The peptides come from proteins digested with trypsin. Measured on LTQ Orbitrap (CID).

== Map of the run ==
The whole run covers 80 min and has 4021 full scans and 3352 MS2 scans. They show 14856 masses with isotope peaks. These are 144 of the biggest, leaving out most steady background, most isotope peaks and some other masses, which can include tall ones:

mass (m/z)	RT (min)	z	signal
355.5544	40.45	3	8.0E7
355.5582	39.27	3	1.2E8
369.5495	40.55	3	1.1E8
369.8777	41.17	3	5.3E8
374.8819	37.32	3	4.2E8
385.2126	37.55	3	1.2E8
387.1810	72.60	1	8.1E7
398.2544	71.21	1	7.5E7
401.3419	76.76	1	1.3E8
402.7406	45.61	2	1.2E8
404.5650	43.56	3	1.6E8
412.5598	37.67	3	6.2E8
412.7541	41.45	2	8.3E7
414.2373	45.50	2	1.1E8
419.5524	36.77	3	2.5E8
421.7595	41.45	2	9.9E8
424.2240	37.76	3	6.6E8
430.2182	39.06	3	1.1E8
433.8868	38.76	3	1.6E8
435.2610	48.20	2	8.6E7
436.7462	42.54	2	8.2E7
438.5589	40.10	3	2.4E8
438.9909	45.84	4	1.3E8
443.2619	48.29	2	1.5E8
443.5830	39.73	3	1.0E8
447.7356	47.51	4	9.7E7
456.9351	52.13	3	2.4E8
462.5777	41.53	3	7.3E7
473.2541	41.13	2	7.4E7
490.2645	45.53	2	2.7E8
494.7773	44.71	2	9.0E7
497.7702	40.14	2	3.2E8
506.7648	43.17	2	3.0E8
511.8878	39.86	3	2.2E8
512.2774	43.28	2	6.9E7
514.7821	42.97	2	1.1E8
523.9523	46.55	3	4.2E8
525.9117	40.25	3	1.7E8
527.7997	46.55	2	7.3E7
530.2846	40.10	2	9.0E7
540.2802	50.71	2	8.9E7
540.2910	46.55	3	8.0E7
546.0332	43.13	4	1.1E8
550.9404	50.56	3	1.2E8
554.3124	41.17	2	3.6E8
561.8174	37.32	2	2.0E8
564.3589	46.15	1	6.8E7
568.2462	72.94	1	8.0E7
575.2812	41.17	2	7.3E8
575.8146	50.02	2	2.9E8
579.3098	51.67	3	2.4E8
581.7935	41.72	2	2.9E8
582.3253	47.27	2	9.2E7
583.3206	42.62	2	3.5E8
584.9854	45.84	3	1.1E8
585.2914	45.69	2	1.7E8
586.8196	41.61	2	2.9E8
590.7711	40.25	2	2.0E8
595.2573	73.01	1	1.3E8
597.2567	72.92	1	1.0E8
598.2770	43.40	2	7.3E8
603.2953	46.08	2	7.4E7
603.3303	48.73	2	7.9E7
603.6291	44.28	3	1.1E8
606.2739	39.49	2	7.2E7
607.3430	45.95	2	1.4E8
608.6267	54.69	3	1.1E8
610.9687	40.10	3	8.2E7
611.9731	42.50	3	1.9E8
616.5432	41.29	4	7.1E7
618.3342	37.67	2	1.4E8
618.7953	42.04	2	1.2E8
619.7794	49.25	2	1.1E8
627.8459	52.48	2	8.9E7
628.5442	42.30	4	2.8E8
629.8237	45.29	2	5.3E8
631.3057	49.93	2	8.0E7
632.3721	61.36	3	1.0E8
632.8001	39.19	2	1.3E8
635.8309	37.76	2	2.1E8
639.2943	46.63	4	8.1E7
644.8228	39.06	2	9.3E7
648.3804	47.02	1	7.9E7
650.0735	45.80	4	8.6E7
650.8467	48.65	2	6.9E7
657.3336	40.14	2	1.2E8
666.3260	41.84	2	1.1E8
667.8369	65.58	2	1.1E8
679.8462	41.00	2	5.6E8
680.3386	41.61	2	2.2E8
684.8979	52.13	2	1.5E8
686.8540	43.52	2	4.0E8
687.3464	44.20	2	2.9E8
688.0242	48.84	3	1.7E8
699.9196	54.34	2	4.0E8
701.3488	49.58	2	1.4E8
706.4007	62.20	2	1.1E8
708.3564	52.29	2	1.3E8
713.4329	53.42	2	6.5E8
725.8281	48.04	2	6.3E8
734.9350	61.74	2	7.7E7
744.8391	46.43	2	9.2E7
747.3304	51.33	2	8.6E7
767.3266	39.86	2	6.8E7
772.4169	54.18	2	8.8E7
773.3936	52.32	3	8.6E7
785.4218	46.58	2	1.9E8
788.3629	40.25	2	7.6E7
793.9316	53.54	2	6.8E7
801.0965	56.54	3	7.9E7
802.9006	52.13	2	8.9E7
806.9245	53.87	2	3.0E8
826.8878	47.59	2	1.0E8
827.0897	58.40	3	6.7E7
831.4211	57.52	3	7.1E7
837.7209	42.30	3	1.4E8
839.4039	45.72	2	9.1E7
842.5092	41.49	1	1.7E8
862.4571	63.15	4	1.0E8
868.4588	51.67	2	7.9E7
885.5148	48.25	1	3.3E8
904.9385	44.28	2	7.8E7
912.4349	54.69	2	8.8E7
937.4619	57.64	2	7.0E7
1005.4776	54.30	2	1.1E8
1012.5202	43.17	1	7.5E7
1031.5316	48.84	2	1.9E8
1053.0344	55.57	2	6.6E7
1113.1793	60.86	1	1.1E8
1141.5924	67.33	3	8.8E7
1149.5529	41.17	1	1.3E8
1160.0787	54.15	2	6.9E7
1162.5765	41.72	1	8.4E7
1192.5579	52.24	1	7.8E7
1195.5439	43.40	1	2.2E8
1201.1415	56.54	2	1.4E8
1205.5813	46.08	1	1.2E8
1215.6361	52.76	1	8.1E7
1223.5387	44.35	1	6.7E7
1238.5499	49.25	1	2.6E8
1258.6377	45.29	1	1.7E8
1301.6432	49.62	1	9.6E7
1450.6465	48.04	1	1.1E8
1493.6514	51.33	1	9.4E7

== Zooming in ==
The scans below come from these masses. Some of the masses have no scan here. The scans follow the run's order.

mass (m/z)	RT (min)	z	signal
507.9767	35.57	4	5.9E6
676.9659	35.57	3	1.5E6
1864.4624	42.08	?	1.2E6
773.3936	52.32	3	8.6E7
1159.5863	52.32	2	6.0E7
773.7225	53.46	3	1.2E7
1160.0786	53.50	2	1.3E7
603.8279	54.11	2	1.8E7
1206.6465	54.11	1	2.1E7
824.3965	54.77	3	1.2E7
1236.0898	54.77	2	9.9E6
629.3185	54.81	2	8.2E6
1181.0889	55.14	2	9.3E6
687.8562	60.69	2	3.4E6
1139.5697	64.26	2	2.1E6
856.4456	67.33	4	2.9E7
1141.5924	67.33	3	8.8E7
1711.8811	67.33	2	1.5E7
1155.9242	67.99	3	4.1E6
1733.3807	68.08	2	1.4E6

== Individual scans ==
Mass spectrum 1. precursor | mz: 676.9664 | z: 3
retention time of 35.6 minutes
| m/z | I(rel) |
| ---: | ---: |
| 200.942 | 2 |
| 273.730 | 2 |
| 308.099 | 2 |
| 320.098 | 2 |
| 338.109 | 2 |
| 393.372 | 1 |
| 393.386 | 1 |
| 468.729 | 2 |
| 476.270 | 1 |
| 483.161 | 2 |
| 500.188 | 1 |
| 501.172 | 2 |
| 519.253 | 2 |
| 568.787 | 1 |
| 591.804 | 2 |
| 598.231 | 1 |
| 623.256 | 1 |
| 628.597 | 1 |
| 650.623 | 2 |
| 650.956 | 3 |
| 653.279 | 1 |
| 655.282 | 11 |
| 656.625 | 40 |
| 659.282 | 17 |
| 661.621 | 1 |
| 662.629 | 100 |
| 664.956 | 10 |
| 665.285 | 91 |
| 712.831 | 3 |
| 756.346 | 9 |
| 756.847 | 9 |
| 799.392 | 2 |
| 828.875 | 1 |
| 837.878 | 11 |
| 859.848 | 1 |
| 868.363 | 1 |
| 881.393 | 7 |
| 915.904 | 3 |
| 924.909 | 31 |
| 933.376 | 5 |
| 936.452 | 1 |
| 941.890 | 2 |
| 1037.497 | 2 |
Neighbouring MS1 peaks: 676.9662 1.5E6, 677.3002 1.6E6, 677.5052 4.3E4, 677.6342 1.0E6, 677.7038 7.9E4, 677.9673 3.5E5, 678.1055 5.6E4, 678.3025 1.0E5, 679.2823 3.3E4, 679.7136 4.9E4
Sequence: [+43.0058]-HSSYSC[+57.0215]QVTHEGHTVEK
Assignment confidence: 90%
Runners-up: -
Peak annotations: y(8)²⁺ 468.729 | y(4) 476.270 | b(4)-H2O 500.188 | y(9)²⁺ 519.253 | y(10)²⁺ 568.787 | y(12)²⁺ 712.831 | y(13)²⁺ 756.346 | y(13)²⁺ iso1 756.847 | y(7) 799.392 | y(14)-H2O²⁺ 828.875 | y(14)²⁺ 837.878 | b(15)-H2O²⁺ 868.363 | y(15)²⁺ 881.393 | y(16)-H2O²⁺ 915.904 | y(16)²⁺ 924.909 | b(16)-NH3²⁺ 933.376 | y(8) 936.452 | b(16)²⁺ 941.890 | y(9) 1037.497

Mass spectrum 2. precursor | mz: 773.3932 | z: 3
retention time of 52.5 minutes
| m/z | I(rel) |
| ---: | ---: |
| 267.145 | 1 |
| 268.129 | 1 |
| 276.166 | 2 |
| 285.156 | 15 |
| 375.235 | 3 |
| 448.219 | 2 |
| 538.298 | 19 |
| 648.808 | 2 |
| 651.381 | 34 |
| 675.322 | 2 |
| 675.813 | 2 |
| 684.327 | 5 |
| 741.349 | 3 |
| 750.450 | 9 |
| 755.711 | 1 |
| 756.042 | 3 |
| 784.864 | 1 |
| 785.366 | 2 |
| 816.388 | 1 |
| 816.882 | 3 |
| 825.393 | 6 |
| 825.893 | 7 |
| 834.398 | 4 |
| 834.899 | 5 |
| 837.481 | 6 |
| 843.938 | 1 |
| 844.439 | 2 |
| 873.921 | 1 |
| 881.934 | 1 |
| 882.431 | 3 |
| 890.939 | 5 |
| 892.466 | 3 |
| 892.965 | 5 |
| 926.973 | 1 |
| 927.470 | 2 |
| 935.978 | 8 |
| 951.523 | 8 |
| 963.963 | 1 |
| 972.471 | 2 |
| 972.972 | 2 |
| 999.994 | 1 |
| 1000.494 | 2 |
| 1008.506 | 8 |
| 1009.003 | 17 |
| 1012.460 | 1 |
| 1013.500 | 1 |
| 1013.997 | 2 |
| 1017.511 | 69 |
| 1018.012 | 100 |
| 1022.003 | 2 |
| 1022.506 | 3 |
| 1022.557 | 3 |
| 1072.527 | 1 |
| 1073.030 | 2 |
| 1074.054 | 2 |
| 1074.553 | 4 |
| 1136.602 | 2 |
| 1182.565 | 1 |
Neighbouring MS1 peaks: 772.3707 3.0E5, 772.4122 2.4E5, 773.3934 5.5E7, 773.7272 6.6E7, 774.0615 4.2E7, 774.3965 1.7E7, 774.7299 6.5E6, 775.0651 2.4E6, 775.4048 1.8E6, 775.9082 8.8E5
Sequence: NGIYSPHWNLNANSVIYVTR
Assignment confidence: 99%
Runners-up: -
Peak annotations: b(3)-H2O 267.145 | b(3)-NH3 268.129 | y(2) 276.166 | b(3) 285.156 | y(3) 375.235 | b(4) 448.219 | y(4) 538.298 | b(11)²⁺ 648.808 | y(5) 651.381 | b(12)-H2O²⁺ 675.322 | b(12)-NH3²⁺ 675.813 | b(12)²⁺ 684.327 | b(13)²⁺ 741.349 | y(6) 750.450 | b(14)²⁺ 784.864 | b(14)²⁺ iso1 785.366 | b(15)-H2O²⁺ 825.393 | b(15)-H2O²⁺ iso1 825.893 | b(15)²⁺ 834.398 | b(15)²⁺ iso1 834.899 | y(7) 837.481 | y(14)²⁺ 843.938 | y(14)²⁺ iso1 844.439 | b(16)-H2O²⁺ 881.934 | b(16)-NH3²⁺ 882.431 | b(16)²⁺ 890.939 | y(15)²⁺ 892.466 | y(15)²⁺ iso1 892.965 | y(16)-H2O²⁺ 926.973 | y(16)-NH3²⁺ 927.470 | y(16)²⁺ 935.978 | y(8) 951.523 | b(17)-NH3²⁺ 963.963 | b(17)²⁺ 972.471 | b(17)²⁺ iso1 972.972 | y(17)-H2O²⁺ 1008.506 | y(17)-NH3²⁺ 1009.003 | b(18)-NH3²⁺ 1013.500 | b(18)-NH3²⁺ iso1 1013.997 | y(17)²⁺ 1017.511 | y(17)²⁺ iso1 1018.012 | b(18)²⁺ 1022.003 | b(18)²⁺ iso1 1022.506 | y(9) 1022.557 | b(19)²⁺ 1072.527 | b(19)²⁺ iso1 1073.030 | y(18)²⁺ 1074.054 | y(18)²⁺ iso1 1074.553 | y(10) 1136.602 | b(10) 1182.565

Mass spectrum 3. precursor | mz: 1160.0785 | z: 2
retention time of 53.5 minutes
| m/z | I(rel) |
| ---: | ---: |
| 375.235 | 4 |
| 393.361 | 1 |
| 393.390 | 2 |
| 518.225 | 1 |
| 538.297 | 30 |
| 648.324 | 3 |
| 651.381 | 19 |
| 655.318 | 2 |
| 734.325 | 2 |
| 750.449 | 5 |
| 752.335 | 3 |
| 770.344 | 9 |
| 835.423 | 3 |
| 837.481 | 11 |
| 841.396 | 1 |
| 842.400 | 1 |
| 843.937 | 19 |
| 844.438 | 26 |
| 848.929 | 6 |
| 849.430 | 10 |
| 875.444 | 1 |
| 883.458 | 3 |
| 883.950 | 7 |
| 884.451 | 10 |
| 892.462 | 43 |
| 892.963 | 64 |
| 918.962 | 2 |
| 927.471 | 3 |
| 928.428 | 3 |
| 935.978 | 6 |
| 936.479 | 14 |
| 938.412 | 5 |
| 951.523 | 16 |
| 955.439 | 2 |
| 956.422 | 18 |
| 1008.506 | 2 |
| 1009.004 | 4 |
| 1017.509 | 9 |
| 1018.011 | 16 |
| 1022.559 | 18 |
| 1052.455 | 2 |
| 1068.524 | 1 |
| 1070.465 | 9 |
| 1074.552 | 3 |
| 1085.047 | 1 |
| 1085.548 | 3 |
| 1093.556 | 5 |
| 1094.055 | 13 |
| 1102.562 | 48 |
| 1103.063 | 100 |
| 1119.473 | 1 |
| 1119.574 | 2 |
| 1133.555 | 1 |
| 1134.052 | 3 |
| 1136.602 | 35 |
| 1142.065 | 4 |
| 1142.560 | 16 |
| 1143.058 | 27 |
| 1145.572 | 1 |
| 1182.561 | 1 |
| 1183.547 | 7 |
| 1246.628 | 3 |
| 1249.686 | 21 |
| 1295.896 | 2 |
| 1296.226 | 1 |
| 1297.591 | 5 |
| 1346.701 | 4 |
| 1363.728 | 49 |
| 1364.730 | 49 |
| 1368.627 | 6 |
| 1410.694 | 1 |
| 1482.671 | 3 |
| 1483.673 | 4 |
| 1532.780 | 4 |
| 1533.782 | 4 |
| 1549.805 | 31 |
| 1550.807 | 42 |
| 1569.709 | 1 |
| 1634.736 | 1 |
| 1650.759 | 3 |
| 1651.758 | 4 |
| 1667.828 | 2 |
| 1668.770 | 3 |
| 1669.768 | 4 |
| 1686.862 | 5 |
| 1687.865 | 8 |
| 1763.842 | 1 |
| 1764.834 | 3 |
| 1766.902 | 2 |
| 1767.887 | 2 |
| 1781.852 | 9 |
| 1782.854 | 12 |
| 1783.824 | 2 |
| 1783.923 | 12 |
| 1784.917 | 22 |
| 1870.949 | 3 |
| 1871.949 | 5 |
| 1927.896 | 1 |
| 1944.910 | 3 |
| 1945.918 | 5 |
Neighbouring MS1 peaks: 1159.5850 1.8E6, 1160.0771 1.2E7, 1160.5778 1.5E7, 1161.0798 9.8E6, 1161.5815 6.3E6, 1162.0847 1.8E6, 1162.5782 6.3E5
Against scan 2, the neutral mass is about 0.98 Da heavier. Recurring here: that scan's y(7), y(8), y(9), y(10), y(14)²⁺, y(15)²⁺, y(16)²⁺ and y(17)²⁺. Shifted by that mass: that scan's b(10) to 1183.547.
Sequence: N[+0.9840]GIYSPHWNLNANSVIYVTR
Assignment confidence: 98%
Runners-up: -
Peak annotations: y(3) 375.235 | b(5)-H2O 518.225 | y(4) 538.297 | int. PHWNL 648.324 | y(5) 651.381 | y(6) 750.449 | b(7)-H2O 752.335 | b(7) 770.344 | y(14)-NH3²⁺ 835.423 | y(7) 837.481 | y(14)²⁺ 843.937 | y(14)²⁺ iso1 844.438 | y(15)-H2O²⁺ 883.458 | y(15)-NH3²⁺ 883.950 | y(15)-NH3²⁺ iso1 884.451 | y(15)²⁺ 892.462 | y(15)²⁺ iso1 892.963 | y(16)-NH3²⁺ 927.471 | a(8) 928.428 | y(16)²⁺ 935.978 | y(16)²⁺ iso1 936.479 | b(8)-H2O 938.412 | y(8) 951.523 | b(8) 956.422 | y(17)-H2O²⁺ 1008.506 | y(17)-NH3²⁺ 1009.004 | y(17)²⁺ 1017.509 | y(17)²⁺ iso1 1018.011 | y(9) 1022.559 | b(9)-H2O 1052.455 | b(9) 1070.465 | y(19)-H2O²⁺ 1093.556 | y(19)-NH3²⁺ 1094.055 | y(19)²⁺ 1102.562 | y(19)²⁺ iso1 1103.063 | y(10)-NH3 1119.574 | y(10) 1136.602 | b(10) 1183.547 | y(11) 1249.686 | b(11) 1297.591 | y(12)-NH3 1346.701 | y(12) 1363.728 | y(12) iso1 1364.730 | b(12) 1368.627 | b(13) 1482.671 | b(13) iso1 1483.673 | y(13)-NH3 1532.780 | y(13)-NH3 iso1 1533.782 | y(13) 1549.805 | y(13) iso1 1550.807 | b(14) 1569.709 | b(15)-H2O 1650.759 | b(15)-NH3 1651.758 | b(15) 1668.770 | b(15) iso1 1669.768 | y(14) 1686.862 | y(14) iso1 1687.865 | b(16)-H2O 1763.842 | b(16)-NH3 1764.834 | y(15)-NH3 1766.902 | b(16) 1781.852 | b(16) iso1 1782.854 | y(15) 1783.923 | y(15) iso1 1784.917 | y(16) 1870.949 | y(16) iso1 1871.949 | b(17)-NH3 1927.896 | b(17) 1944.910 | b(17) iso1 1945.918

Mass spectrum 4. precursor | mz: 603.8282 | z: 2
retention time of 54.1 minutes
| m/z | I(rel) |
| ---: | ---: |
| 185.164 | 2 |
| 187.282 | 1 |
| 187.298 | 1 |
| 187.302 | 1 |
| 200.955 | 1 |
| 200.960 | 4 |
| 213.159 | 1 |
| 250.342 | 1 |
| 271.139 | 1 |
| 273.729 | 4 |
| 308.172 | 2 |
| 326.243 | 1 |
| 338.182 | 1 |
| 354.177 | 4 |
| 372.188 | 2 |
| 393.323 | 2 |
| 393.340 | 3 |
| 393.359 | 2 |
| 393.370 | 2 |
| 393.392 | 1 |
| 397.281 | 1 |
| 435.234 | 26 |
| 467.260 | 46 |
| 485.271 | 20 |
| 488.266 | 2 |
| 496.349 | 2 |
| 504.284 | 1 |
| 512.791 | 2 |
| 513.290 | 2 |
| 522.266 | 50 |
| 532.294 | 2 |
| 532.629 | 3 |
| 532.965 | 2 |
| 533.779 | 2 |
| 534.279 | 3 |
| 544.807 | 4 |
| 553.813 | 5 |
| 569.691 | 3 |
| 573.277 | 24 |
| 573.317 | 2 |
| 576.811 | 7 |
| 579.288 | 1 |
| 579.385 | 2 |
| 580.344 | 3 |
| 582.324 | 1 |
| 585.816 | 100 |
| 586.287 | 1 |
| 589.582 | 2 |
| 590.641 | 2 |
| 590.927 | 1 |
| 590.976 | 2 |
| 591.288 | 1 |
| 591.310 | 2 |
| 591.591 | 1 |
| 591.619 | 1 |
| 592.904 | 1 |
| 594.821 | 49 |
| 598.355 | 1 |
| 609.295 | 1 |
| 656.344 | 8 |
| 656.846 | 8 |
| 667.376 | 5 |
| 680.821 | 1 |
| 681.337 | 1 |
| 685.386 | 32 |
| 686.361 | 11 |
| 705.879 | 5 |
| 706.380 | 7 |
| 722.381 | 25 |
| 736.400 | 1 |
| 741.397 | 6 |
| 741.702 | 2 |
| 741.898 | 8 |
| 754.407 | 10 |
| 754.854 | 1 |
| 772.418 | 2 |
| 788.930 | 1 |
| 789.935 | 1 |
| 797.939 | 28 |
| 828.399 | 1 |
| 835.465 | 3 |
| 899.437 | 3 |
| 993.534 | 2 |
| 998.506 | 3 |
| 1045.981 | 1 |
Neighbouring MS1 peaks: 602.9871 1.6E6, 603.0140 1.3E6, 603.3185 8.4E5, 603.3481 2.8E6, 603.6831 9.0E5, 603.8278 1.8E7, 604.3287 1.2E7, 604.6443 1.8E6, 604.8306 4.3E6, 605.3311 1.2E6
Sequence: [+43.0058]-GIGTIISSPYR
Assignment confidence: 85%
Runners-up: -
Peak annotations: b(3) 271.139 | y(2) 338.182 | b(4)-H2O 354.177 | b(4) 372.188 | y(3) 435.234 | b(5)-H2O 467.260 | b(5) 485.271 | y(9)-H2O²⁺ 488.266 | y(4) 522.266 | y(10)-H2O²⁺ 544.807 | y(10)²⁺ 553.813 | b(6)-H2O 580.344 | y(5)-H2O 591.288 | parent-H2O²⁺ 594.821 | b(6) 598.355 | y(5) 609.295 | b(7)-H2O 667.376 | b(7) 685.386 | y(6) 722.381 | b(8)-H2O 754.407 | b(8) 772.418 | y(7) 835.465 | y(9) 993.534

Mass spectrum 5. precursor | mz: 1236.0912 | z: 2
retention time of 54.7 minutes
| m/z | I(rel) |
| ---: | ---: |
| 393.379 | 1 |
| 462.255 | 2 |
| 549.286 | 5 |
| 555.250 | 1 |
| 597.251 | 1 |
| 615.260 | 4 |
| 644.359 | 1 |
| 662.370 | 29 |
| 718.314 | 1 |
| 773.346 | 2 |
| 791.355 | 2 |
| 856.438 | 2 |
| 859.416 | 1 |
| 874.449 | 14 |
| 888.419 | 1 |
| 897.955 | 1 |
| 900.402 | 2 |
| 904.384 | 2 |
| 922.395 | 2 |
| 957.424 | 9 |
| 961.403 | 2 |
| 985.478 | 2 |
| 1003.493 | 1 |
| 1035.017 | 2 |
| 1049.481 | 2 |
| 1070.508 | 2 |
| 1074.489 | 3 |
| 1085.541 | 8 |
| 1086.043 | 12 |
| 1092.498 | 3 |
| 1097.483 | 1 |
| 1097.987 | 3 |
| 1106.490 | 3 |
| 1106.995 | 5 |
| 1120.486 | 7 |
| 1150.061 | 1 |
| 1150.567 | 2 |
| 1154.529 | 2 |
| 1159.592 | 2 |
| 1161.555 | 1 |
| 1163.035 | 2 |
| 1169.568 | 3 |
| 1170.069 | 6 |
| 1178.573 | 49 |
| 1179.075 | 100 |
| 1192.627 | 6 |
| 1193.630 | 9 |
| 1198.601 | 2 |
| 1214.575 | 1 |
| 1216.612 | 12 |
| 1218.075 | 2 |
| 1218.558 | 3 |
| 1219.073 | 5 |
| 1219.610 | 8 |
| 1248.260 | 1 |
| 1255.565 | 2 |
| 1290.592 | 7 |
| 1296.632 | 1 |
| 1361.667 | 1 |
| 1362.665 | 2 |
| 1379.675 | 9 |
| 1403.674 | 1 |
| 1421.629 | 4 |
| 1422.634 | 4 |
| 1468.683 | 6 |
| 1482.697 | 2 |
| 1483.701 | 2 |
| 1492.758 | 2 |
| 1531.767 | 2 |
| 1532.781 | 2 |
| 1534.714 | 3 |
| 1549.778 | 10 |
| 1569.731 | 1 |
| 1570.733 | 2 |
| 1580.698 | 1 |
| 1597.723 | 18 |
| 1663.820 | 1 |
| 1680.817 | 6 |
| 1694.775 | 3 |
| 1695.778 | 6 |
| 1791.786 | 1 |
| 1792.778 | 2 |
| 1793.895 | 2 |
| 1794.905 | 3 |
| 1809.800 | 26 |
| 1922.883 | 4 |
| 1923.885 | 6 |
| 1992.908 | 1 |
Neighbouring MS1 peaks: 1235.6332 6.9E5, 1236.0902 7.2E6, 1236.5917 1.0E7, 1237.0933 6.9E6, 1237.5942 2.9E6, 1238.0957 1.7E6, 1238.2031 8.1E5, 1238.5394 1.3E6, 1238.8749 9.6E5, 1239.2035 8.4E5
Sequence: DGETFQLMGLYGREPDLSSDIK
Assignment confidence: 99%
Runners-up: -
Peak annotations: y(4) 462.255 | y(5) 549.286 | int. PDLSSD 615.260 | y(6)-H2O 644.359 | y(6) 662.370 | b(7)-H2O 773.346 | b(7) 791.355 | y(8)-H2O 856.438 | y(8) 874.449 | b(8)-H2O 904.384 | b(8) 922.395 | b(9)-H2O 961.403 | y(9)-H2O 985.478 | y(9) 1003.493 | y(18)²⁺ 1035.017 | b(10)-H2O 1074.489 | y(19)²⁺ 1085.541 | y(19)²⁺ iso1 1086.043 | b(10) 1092.498 | b(20)-H2O²⁺ 1097.483 | b(20)-NH3²⁺ 1097.987 | b(20)²⁺ 1106.490 | b(20)²⁺ iso1 1106.995 | y(20)²⁺ 1150.061 | y(20)²⁺ iso1 1150.567 | b(21)-NH3²⁺ 1154.529 | y(10) 1159.592 | b(21)²⁺ 1163.035 | y(21)-H2O²⁺ 1169.568 | y(21)-NH3²⁺ 1170.069 | y(21)²⁺ 1178.573 | y(21)²⁺ iso1 1179.075 | y(11)-H2O 1198.601 | y(11) 1216.612 | b(11) 1255.565 | y(12)-H2O 1361.667 | y(12)-H2O iso1 1362.665 | y(12) 1379.675 | b(13) 1468.683 | y(13) 1492.758 | y(14)-H2O 1531.767 | y(14)-H2O iso1 1532.781 | y(14) 1549.778 | a(14) 1569.731 | a(14) iso1 1570.733 | b(14)-NH3 1580.698 | b(14) 1597.723 | y(15) 1680.817 | b(15) 1694.775 | b(15) iso1 1695.778 | b(16)-H2O 1791.786 | b(16)-NH3 1792.778 | y(16) 1793.895 | y(16) iso1 1794.905 | b(16) 1809.800 | b(17) 1922.883 | b(17) iso1 1923.885 | b(18)-NH3 1992.908

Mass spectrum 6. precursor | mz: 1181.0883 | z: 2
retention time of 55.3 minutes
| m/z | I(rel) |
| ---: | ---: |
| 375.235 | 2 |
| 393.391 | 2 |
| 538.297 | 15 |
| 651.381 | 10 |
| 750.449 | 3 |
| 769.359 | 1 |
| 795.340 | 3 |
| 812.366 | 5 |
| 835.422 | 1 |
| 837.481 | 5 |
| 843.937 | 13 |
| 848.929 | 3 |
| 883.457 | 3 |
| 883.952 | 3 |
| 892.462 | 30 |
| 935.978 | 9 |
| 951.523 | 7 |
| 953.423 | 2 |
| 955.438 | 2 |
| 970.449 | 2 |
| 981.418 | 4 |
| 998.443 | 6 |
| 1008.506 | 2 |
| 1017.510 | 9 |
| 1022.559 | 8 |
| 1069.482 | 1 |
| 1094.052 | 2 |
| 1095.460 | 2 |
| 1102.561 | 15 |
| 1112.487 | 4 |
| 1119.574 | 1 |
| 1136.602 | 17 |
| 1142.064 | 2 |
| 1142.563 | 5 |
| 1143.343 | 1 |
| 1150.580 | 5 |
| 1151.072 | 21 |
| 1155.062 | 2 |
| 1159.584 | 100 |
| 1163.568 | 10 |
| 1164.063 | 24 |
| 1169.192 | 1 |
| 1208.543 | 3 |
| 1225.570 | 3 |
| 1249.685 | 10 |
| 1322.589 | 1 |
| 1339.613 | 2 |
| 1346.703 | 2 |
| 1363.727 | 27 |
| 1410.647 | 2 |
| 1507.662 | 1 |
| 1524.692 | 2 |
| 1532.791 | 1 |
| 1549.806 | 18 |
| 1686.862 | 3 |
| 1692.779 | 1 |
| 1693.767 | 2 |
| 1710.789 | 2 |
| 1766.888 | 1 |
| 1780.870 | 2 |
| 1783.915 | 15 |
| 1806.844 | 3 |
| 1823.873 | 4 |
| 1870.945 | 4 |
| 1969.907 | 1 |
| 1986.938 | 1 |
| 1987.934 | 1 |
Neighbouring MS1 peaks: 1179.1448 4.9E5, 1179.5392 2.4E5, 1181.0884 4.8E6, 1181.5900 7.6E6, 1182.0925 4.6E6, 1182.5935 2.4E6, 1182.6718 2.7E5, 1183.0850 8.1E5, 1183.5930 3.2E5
Compared with scan 2, the neutral mass is about 43.00 Da heavier. Shared peaks include scan 2's y(7), y(8), y(9), y(10), y(14)²⁺, y(15)²⁺, y(16)²⁺ and y(17)²⁺. Shifted by that mass: that scan's b(10) to 1225.570.
Sequence: [+43.0058]-NGIYSPHWNLNANSVIYVTR
Assignment confidence: 55%
Runners-up: -
Peak annotations: y(3) 375.235 | y(4) 538.297 | y(5) 651.381 | y(6) 750.449 | b(7)-NH3 795.340 | b(7) 812.366 | y(14)-NH3²⁺ 835.422 | y(7) 837.481 | y(14)²⁺ 843.937 | y(15)-H2O²⁺ 883.457 | y(15)-NH3²⁺ 883.952 | y(15)²⁺ 892.462 | y(16)²⁺ 935.978 | y(8) 951.523 | a(8) 970.449 | b(8)-NH3 981.418 | b(8) 998.443 | y(17)-H2O²⁺ 1008.506 | y(17)²⁺ 1017.510 | y(9) 1022.559 | b(9)-NH3 1095.460 | y(19)²⁺ 1102.561 | b(9) 1112.487 | y(10)-NH3 1119.574 | y(10) 1136.602 | b(10)-NH3 1208.543 | b(10) 1225.570 | y(11) 1249.685 | b(11)-NH3 1322.589 | b(11) 1339.613 | y(12)-NH3 1346.703 | y(12) 1363.727 | b(12) 1410.647 | b(13)-NH3 1507.662 | b(13) 1524.692 | y(13)-NH3 1532.791 | y(13) 1549.806 | y(14) 1686.862 | b(15)-H2O 1692.779 | b(15)-NH3 1693.767 | b(15) 1710.789 | y(15)-NH3 1766.888 | y(15) 1783.915 | b(16)-NH3 1806.844 | b(16) 1823.873 | y(16) 1870.945 | b(17)-NH3 1969.907 | b(17) 1986.938 | b(17) iso1 1987.934

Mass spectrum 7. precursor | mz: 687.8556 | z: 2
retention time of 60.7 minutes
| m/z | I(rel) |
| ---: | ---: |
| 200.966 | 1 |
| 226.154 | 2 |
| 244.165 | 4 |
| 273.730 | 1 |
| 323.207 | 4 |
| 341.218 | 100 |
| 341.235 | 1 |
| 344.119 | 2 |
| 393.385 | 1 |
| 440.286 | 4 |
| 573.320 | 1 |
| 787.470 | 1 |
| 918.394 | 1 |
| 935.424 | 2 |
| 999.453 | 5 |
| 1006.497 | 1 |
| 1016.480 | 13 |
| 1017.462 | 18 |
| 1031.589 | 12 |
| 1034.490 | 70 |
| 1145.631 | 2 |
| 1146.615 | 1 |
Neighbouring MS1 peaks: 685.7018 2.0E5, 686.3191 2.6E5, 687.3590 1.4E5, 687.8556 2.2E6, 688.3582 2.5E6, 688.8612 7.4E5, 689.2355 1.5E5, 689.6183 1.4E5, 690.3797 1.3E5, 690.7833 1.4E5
Sequence: NN[+0.9840]NPFSFLVPPK
Assignment confidence: 70%
Runners-up: N[+0.9840]NNPFSFLVPPK 25%
Peak annotations (best match): y(2)-H2O 226.154 | y(2) 244.165 | y(3)-H2O 323.207 | y(3) 341.218 | b(3) 344.119 | y(4) 440.286 | y(10)²⁺ 573.320 | y(7) 787.470 | b(8)-NH3 918.394 | b(8) 935.424 | a(9) 1006.497 | b(9)-H2O 1016.480 | b(9)-NH3 1017.462 | y(9) 1031.589 | b(9) 1034.490 | y(10) 1145.631

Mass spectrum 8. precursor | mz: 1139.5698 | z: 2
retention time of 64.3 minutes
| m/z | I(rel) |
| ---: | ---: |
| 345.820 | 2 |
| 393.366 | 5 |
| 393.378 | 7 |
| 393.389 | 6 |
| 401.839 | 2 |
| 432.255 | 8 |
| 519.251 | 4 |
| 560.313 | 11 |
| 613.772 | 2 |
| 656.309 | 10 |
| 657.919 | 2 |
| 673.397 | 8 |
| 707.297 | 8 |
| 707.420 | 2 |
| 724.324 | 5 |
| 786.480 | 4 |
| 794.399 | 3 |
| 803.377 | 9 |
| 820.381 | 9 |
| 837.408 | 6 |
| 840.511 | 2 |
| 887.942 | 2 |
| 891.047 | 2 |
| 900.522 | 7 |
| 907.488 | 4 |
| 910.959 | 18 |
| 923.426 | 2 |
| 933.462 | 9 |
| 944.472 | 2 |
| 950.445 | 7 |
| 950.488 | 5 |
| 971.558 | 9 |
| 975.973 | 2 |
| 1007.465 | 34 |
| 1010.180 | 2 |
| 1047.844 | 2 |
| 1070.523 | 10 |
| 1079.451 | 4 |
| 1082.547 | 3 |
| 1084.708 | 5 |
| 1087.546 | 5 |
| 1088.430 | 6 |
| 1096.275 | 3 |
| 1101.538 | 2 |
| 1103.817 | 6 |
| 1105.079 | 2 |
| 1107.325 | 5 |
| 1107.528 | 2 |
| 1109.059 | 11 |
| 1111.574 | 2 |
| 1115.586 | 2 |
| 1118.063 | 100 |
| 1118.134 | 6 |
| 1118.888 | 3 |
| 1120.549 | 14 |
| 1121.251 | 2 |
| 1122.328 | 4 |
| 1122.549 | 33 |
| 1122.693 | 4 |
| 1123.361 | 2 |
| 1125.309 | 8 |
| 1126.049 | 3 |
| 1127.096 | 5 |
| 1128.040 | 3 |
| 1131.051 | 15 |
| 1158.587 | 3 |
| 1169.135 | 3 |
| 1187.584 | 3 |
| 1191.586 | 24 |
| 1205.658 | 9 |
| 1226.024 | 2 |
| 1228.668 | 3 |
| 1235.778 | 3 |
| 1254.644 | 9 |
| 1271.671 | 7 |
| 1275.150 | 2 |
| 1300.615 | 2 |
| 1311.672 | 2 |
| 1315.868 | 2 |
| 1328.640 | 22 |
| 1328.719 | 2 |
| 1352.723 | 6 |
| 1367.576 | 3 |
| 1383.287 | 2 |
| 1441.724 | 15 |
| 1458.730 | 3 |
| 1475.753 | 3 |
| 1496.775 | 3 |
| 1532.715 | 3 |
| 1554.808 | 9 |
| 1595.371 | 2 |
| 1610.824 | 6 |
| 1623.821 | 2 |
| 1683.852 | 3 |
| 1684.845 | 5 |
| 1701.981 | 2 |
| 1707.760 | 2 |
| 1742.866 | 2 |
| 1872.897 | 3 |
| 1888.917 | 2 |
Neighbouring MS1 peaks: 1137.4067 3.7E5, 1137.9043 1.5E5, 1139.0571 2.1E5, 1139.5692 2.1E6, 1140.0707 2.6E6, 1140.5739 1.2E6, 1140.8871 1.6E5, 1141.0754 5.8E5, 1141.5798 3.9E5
Sequence: [+43.0058]-ATIEHEILHALGFFHEQSR
Assignment confidence: 80%
Runners-up: -
Peak annotations: y(4) 519.251 | y(5) 656.309 | b(6) 724.324 | y(6) 803.377 | b(7) 837.408 | y(15)²⁺ 910.959 | y(7) 950.445 | b(8) 950.488 | y(8) 1007.465 | y(18)²⁺ 1082.547 | b(9) 1087.546 | y(9) 1120.549 | parent-NH3²⁺ 1131.051 | b(10) 1158.587 | y(10) 1191.586 | b(11) 1271.671 | y(11) 1328.640 | y(12) 1441.724 | b(13) 1475.753 | y(13) 1554.808 | y(14) 1683.852 | y(14) iso1 1684.845 | b(16) 1888.917

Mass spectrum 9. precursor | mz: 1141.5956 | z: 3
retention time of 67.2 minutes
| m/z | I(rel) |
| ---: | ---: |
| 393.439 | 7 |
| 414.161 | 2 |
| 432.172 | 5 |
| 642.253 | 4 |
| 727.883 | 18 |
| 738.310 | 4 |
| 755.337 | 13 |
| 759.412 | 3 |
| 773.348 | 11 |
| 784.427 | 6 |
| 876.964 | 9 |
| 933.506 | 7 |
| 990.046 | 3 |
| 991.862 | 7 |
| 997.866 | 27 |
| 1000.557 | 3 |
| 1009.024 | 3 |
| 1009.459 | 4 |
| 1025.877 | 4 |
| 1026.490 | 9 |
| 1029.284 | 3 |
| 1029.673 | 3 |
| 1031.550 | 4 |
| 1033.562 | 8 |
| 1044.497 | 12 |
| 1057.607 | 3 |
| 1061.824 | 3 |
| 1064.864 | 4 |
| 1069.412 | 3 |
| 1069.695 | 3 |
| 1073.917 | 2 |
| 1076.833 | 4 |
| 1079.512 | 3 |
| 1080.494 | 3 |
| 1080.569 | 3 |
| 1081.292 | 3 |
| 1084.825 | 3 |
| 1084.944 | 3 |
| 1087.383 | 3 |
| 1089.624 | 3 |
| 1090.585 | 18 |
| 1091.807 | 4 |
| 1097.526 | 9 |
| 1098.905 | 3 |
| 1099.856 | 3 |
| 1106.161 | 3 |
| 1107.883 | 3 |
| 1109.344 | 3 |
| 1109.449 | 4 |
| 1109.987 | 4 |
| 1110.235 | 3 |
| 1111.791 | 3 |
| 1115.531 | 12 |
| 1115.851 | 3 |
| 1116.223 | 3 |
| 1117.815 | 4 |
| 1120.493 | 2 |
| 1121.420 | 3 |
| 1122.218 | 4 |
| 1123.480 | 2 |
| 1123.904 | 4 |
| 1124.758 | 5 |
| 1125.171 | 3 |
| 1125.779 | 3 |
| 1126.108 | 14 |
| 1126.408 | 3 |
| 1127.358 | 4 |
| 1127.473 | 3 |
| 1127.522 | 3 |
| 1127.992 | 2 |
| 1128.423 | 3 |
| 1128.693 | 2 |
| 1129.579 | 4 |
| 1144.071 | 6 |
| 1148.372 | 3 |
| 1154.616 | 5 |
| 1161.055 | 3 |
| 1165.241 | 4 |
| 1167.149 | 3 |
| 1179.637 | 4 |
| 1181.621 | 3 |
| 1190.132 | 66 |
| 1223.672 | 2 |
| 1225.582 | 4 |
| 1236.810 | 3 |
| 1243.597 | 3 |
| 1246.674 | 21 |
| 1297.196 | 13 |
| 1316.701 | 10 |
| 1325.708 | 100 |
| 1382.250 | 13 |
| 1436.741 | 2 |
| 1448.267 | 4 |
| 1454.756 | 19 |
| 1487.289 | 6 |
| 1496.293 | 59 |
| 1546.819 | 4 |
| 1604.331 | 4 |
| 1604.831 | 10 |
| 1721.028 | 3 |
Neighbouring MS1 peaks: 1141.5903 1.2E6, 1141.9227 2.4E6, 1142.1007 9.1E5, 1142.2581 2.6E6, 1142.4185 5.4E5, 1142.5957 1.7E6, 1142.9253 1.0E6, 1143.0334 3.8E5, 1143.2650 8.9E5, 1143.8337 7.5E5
Sequence: TNDTPMIGTLAGANSLLNALPEEVIQHTFNLK
Assignment confidence: 99%
Runners-up: -
Peak annotations: b(4)-H2O 414.161 | b(4) 432.172 | b(6)-H2O 642.253 | y(12)²⁺ 727.883 | b(7)-H2O 755.337 | y(6) 759.412 | b(7) 773.348 | y(13)²⁺ 784.427 | y(15)²⁺ 876.964 | y(16)²⁺ 933.506 | y(17)²⁺ 990.046 | y(8) 1000.557 | b(10)-H2O 1026.490 | y(29)³⁺ 1031.550 | y(18)²⁺ 1033.562 | b(10) 1044.497 | y(19)²⁺ 1090.585 | b(11)-H2O 1097.526 | b(11) 1115.531 | y(20)²⁺ 1126.108 | y(21)²⁺ 1154.616 | y(22)-NH3²⁺ 1181.621 | y(22)²⁺ 1190.132 | b(13)-H2O 1225.582 | b(13) 1243.597 | y(23)²⁺ 1246.674 | y(24)²⁺ 1297.196 | y(25)-H2O²⁺ 1316.701 | y(25)²⁺ 1325.708 | y(26)²⁺ 1382.250 | y(12)-H2O 1436.741 | y(12) 1454.756 | y(28)-H2O²⁺ 1487.289 | y(28)²⁺ 1496.293 | y(29)²⁺ 1546.819 | y(30)²⁺ 1604.331 | y(30)²⁺ iso1 1604.831

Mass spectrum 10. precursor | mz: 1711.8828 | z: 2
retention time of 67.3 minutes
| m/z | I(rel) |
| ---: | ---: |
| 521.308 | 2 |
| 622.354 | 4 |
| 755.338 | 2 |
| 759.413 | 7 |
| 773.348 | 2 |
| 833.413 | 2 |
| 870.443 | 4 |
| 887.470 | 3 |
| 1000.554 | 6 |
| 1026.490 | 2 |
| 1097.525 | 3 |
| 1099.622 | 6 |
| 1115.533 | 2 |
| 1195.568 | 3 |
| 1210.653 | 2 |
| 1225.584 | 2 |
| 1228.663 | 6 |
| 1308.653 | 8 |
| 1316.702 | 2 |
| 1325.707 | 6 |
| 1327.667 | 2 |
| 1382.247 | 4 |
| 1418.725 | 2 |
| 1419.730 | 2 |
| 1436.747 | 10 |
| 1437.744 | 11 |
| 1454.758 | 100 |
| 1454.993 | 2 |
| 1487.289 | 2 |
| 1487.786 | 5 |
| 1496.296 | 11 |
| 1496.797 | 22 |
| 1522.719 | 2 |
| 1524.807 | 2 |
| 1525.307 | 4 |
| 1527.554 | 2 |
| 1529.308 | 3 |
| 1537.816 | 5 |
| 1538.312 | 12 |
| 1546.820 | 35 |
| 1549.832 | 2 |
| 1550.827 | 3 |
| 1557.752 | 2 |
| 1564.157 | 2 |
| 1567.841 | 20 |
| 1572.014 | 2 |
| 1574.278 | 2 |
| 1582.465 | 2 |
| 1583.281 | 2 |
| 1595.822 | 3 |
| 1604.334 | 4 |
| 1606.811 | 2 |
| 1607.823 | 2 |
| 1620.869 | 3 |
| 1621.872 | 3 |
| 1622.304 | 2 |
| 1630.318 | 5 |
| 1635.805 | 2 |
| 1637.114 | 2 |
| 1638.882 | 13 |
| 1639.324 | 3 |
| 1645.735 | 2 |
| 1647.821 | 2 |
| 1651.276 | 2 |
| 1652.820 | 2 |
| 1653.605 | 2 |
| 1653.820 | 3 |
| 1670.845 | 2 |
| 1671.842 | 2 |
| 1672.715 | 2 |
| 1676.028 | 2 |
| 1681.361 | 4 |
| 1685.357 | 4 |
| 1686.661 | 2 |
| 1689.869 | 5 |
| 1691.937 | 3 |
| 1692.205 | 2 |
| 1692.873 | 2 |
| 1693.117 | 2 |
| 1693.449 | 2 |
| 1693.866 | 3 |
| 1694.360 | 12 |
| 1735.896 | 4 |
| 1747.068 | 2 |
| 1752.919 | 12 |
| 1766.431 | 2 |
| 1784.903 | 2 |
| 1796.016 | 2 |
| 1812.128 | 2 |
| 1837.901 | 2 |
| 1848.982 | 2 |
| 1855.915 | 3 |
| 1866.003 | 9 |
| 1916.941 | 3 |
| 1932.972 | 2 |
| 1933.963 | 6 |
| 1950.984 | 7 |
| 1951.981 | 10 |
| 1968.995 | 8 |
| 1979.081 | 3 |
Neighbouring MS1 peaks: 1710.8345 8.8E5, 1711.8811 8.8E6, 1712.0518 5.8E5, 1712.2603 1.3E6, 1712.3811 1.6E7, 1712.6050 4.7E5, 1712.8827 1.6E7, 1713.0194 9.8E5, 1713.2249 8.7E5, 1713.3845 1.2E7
Same neutral mass as scan 9, in a different charge state and at about the same time. Recurring here: that scan's y(6), y(8), y(12), y(25)²⁺, y(26)²⁺, y(28)²⁺, y(29)²⁺ and y(30)²⁺.
Sequence: TNDTPMIGTLAGANSLLNALPEEVIQHTFNLK
Assignment confidence: 99%
Runners-up: -
Peak annotations: y(4) 521.308 | y(5) 622.354 | b(7)-H2O 755.338 | y(6) 759.413 | b(7) 773.348 | y(7)-NH3 870.443 | y(7) 887.470 | y(8) 1000.554 | b(10)-H2O 1026.490 | b(11)-H2O 1097.525 | y(9) 1099.622 | b(11) 1115.533 | y(10)-H2O 1210.653 | b(13)-H2O 1225.584 | y(10) 1228.663 | y(25)-H2O²⁺ 1316.702 | y(25)²⁺ 1325.707 | y(26)²⁺ 1382.247 | y(12)-H2O 1436.747 | y(12)-NH3 1437.744 | y(12) 1454.758 | y(28)-H2O²⁺ 1487.289 | y(28)-NH3²⁺ 1487.786 | y(28)²⁺ 1496.296 | y(28)²⁺ iso1 1496.797 | y(29)-H2O²⁺ 1537.816 | y(29)-NH3²⁺ 1538.312 | y(29)²⁺ 1546.820 | y(13)-H2O 1549.832 | y(13)-NH3 1550.827 | b(16) 1557.752 | y(13) 1567.841 | y(30)-NH3²⁺ 1595.822 | y(30)²⁺ 1604.334 | y(14)-H2O 1620.869 | y(14)-H2O iso1 1621.872 | b(31)-NH3²⁺ 1630.318 | y(14) 1638.882 | b(17)-H2O 1652.820 | b(17)-NH3 1653.820 | b(17) 1670.845 | b(17) iso1 1671.842 | y(15)-NH3 1735.896 | y(15) 1752.919 | b(19)-H2O 1837.901 | y(16)-NH3 1848.982 | b(19) 1855.915 | y(16) 1866.003 | b(20)-H2O 1950.984 | b(20)-NH3 1951.981 | b(20) 1968.995 | y(17) 1979.081

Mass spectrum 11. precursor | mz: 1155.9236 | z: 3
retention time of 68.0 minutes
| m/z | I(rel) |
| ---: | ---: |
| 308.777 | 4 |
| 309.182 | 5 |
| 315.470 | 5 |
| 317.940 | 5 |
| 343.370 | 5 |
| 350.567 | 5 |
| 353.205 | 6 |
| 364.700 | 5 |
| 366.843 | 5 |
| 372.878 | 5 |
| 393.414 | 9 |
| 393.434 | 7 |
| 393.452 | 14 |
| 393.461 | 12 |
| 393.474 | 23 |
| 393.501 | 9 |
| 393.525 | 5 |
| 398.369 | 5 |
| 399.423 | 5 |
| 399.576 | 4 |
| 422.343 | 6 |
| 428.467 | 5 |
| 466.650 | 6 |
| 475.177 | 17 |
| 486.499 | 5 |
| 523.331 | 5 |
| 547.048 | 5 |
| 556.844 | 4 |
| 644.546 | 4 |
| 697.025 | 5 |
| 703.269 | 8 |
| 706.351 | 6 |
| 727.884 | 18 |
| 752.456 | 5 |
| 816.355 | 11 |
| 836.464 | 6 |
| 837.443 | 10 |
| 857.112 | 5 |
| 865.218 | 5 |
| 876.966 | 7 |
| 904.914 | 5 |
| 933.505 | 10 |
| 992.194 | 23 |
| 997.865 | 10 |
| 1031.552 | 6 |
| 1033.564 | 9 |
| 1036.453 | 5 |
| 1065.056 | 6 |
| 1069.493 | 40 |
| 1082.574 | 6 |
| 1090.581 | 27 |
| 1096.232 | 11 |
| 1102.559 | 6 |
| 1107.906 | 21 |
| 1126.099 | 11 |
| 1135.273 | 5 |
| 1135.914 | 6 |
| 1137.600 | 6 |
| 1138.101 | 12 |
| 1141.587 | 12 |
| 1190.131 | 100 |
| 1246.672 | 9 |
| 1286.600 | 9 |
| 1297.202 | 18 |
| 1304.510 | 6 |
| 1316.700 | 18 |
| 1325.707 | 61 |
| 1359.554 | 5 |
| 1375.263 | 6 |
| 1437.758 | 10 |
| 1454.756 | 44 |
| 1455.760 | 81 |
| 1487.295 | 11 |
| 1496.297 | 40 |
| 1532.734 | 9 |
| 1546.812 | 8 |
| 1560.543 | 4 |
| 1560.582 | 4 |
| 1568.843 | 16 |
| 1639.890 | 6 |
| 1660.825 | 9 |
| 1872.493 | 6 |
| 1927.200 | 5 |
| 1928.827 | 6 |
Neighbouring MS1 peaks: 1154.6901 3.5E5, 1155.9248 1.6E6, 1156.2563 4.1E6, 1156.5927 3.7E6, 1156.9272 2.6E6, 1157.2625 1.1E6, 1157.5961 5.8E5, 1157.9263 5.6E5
Sequence: [+43.0058]-TNDTPMIGTLAGANSLLNALPEEVIQHTFNLK
Assignment confidence: 30%
Runners-up: -
Peak annotations: b(4) 475.177 | b(6) 703.269 | y(12)²⁺ 727.884 | b(7) 816.355 | y(15)²⁺ 876.966 | y(16)²⁺ 933.505 | y(29)³⁺ 1031.552 | y(18)²⁺ 1033.564 | b(10)-H2O 1069.493 | y(19)²⁺ 1090.581 | y(31)³⁺ 1107.906 | y(20)²⁺ 1126.099 | y(22)²⁺ 1190.131 | y(23)²⁺ 1246.672 | b(13) 1286.600 | y(24)²⁺ 1297.202 | y(25)-H2O²⁺ 1316.700 | y(25)²⁺ 1325.707 | y(12) 1454.756 | y(28)-H2O²⁺ 1487.295 | y(28)²⁺ 1496.297 | y(29)²⁺ 1546.812

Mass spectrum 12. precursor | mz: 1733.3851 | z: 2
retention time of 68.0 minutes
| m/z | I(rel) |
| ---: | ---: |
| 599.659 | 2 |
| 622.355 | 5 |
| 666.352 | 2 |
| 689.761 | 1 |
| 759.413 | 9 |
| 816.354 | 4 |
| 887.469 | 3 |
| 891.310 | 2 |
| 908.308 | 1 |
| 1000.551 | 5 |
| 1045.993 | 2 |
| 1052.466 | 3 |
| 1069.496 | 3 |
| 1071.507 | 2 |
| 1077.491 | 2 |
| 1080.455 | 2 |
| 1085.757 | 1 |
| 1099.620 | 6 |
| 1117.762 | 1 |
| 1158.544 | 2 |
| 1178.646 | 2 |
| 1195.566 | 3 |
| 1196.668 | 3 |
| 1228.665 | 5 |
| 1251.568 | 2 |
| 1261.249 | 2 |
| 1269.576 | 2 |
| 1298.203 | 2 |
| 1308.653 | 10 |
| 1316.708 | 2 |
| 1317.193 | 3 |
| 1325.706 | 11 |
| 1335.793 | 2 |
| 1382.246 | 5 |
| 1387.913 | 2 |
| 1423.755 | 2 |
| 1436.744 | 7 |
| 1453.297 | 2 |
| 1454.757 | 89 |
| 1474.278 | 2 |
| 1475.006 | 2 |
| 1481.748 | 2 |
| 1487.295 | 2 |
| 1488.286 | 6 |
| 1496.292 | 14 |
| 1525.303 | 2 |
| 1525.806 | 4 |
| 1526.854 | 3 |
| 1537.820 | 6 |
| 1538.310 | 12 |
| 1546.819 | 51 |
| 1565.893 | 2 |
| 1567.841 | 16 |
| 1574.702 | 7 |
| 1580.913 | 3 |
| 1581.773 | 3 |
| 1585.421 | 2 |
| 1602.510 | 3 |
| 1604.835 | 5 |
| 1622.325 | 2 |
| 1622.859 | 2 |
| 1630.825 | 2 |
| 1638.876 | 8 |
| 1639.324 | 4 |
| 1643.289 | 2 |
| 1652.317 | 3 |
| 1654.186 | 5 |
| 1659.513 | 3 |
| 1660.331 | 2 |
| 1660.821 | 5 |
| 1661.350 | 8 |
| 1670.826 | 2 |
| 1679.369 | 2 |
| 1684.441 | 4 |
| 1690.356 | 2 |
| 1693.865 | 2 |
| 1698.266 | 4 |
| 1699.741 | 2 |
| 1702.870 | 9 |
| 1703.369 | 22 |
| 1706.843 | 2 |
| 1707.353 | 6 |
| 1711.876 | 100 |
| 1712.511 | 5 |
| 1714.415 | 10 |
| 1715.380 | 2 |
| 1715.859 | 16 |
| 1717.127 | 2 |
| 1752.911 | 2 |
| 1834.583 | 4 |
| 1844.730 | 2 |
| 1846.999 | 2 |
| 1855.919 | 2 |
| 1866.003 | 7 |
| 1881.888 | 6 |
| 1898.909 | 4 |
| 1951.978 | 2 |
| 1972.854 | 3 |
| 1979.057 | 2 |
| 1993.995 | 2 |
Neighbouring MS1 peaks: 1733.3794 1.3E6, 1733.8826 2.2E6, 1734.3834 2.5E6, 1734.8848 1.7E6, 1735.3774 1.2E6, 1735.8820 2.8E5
Relative to scan 9, the neutral mass is about 42.99 Da heavier. Recurring here: scan 9's y(6), y(8), y(12), y(25)²⁺, y(26)²⁺, y(28)²⁺ and y(29)²⁺. Shifted by that mass: that scan's b(7) to 816.354, b(11) to 1158.544.
Sequence: [+43.0058]-TNDTPMIGTLAGANSLLNALPEEVIQHTFNLK
Assignment confidence: 65%
Runners-up: -
Peak annotations: y(5) 622.355 | y(6) 759.413 | b(7) 816.354 | y(7) 887.469 | y(8) 1000.551 | b(10)-H2O 1069.496 | y(9) 1099.620 | b(11) 1158.544 | y(10) 1228.665 | b(13)-NH3 1269.576 | y(25)-H2O²⁺ 1316.708 | y(25)-NH3²⁺ 1317.193 | y(25)²⁺ 1325.706 | y(26)²⁺ 1382.246 | y(12)-H2O 1436.744 | y(12) 1454.757 | y(28)-H2O²⁺ 1487.295 | y(28)²⁺ 1496.292 | y(29)-H2O²⁺ 1537.820 | y(29)-NH3²⁺ 1538.310 | y(29)²⁺ 1546.819 | y(13) 1567.841 | y(14) 1638.876 | b(31)²⁺ 1660.331 | b(31)²⁺ iso1 1660.821 | y(31)²⁺ 1661.350 | y(15) 1752.911 | y(16) 1866.003 | b(19)-NH3 1881.888 | b(19) 1898.909 | b(20)-H2O 1993.995

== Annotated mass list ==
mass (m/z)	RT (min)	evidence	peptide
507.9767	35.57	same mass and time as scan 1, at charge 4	[+43.0058]-HSSYSC[+57.0215]QVTHEGHTVEK
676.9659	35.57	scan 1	[+43.0058]-HSSYSC[+57.0215]QVTHEGHTVEK
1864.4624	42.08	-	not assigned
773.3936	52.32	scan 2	NGIYSPHWNLNANSVIYVTR
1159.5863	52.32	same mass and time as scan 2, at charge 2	NGIYSPHWNLNANSVIYVTR
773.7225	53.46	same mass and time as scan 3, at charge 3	N[+0.9840]GIYSPHWNLNANSVIYVTR
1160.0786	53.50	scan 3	N[+0.9840]GIYSPHWNLNANSVIYVTR
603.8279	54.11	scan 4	[+43.0058]-GIGTIISSPYR
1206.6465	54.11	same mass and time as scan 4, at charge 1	[+43.0058]-GIGTIISSPYR
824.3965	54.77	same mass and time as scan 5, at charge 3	DGETFQLMGLYGREPDLSSDIK
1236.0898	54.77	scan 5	DGETFQLMGLYGREPDLSSDIK
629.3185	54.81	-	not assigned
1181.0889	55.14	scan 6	[+43.0058]-NGIYSPHWNLNANSVIYVTR (uncertain)
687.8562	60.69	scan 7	NN[+0.9840]NPFSFLVPPK (site uncertain)
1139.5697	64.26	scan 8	[+43.0058]-ATIEHEILHALGFFHEQSR (uncertain)
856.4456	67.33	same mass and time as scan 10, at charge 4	TNDTPMIGTLAGANSLLNALPEEVIQHTFNLK
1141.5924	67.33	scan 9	TNDTPMIGTLAGANSLLNALPEEVIQHTFNLK
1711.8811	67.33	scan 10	TNDTPMIGTLAGANSLLNALPEEVIQHTFNLK
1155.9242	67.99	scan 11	[+43.0058]-TNDTPMIGTLAGANSLLNALPEEVIQHTFNLK (only a guess)
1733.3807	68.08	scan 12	[+43.0058]-TNDTPMIGTLAGANSLLNALPEEVIQHTFNLK (uncertain)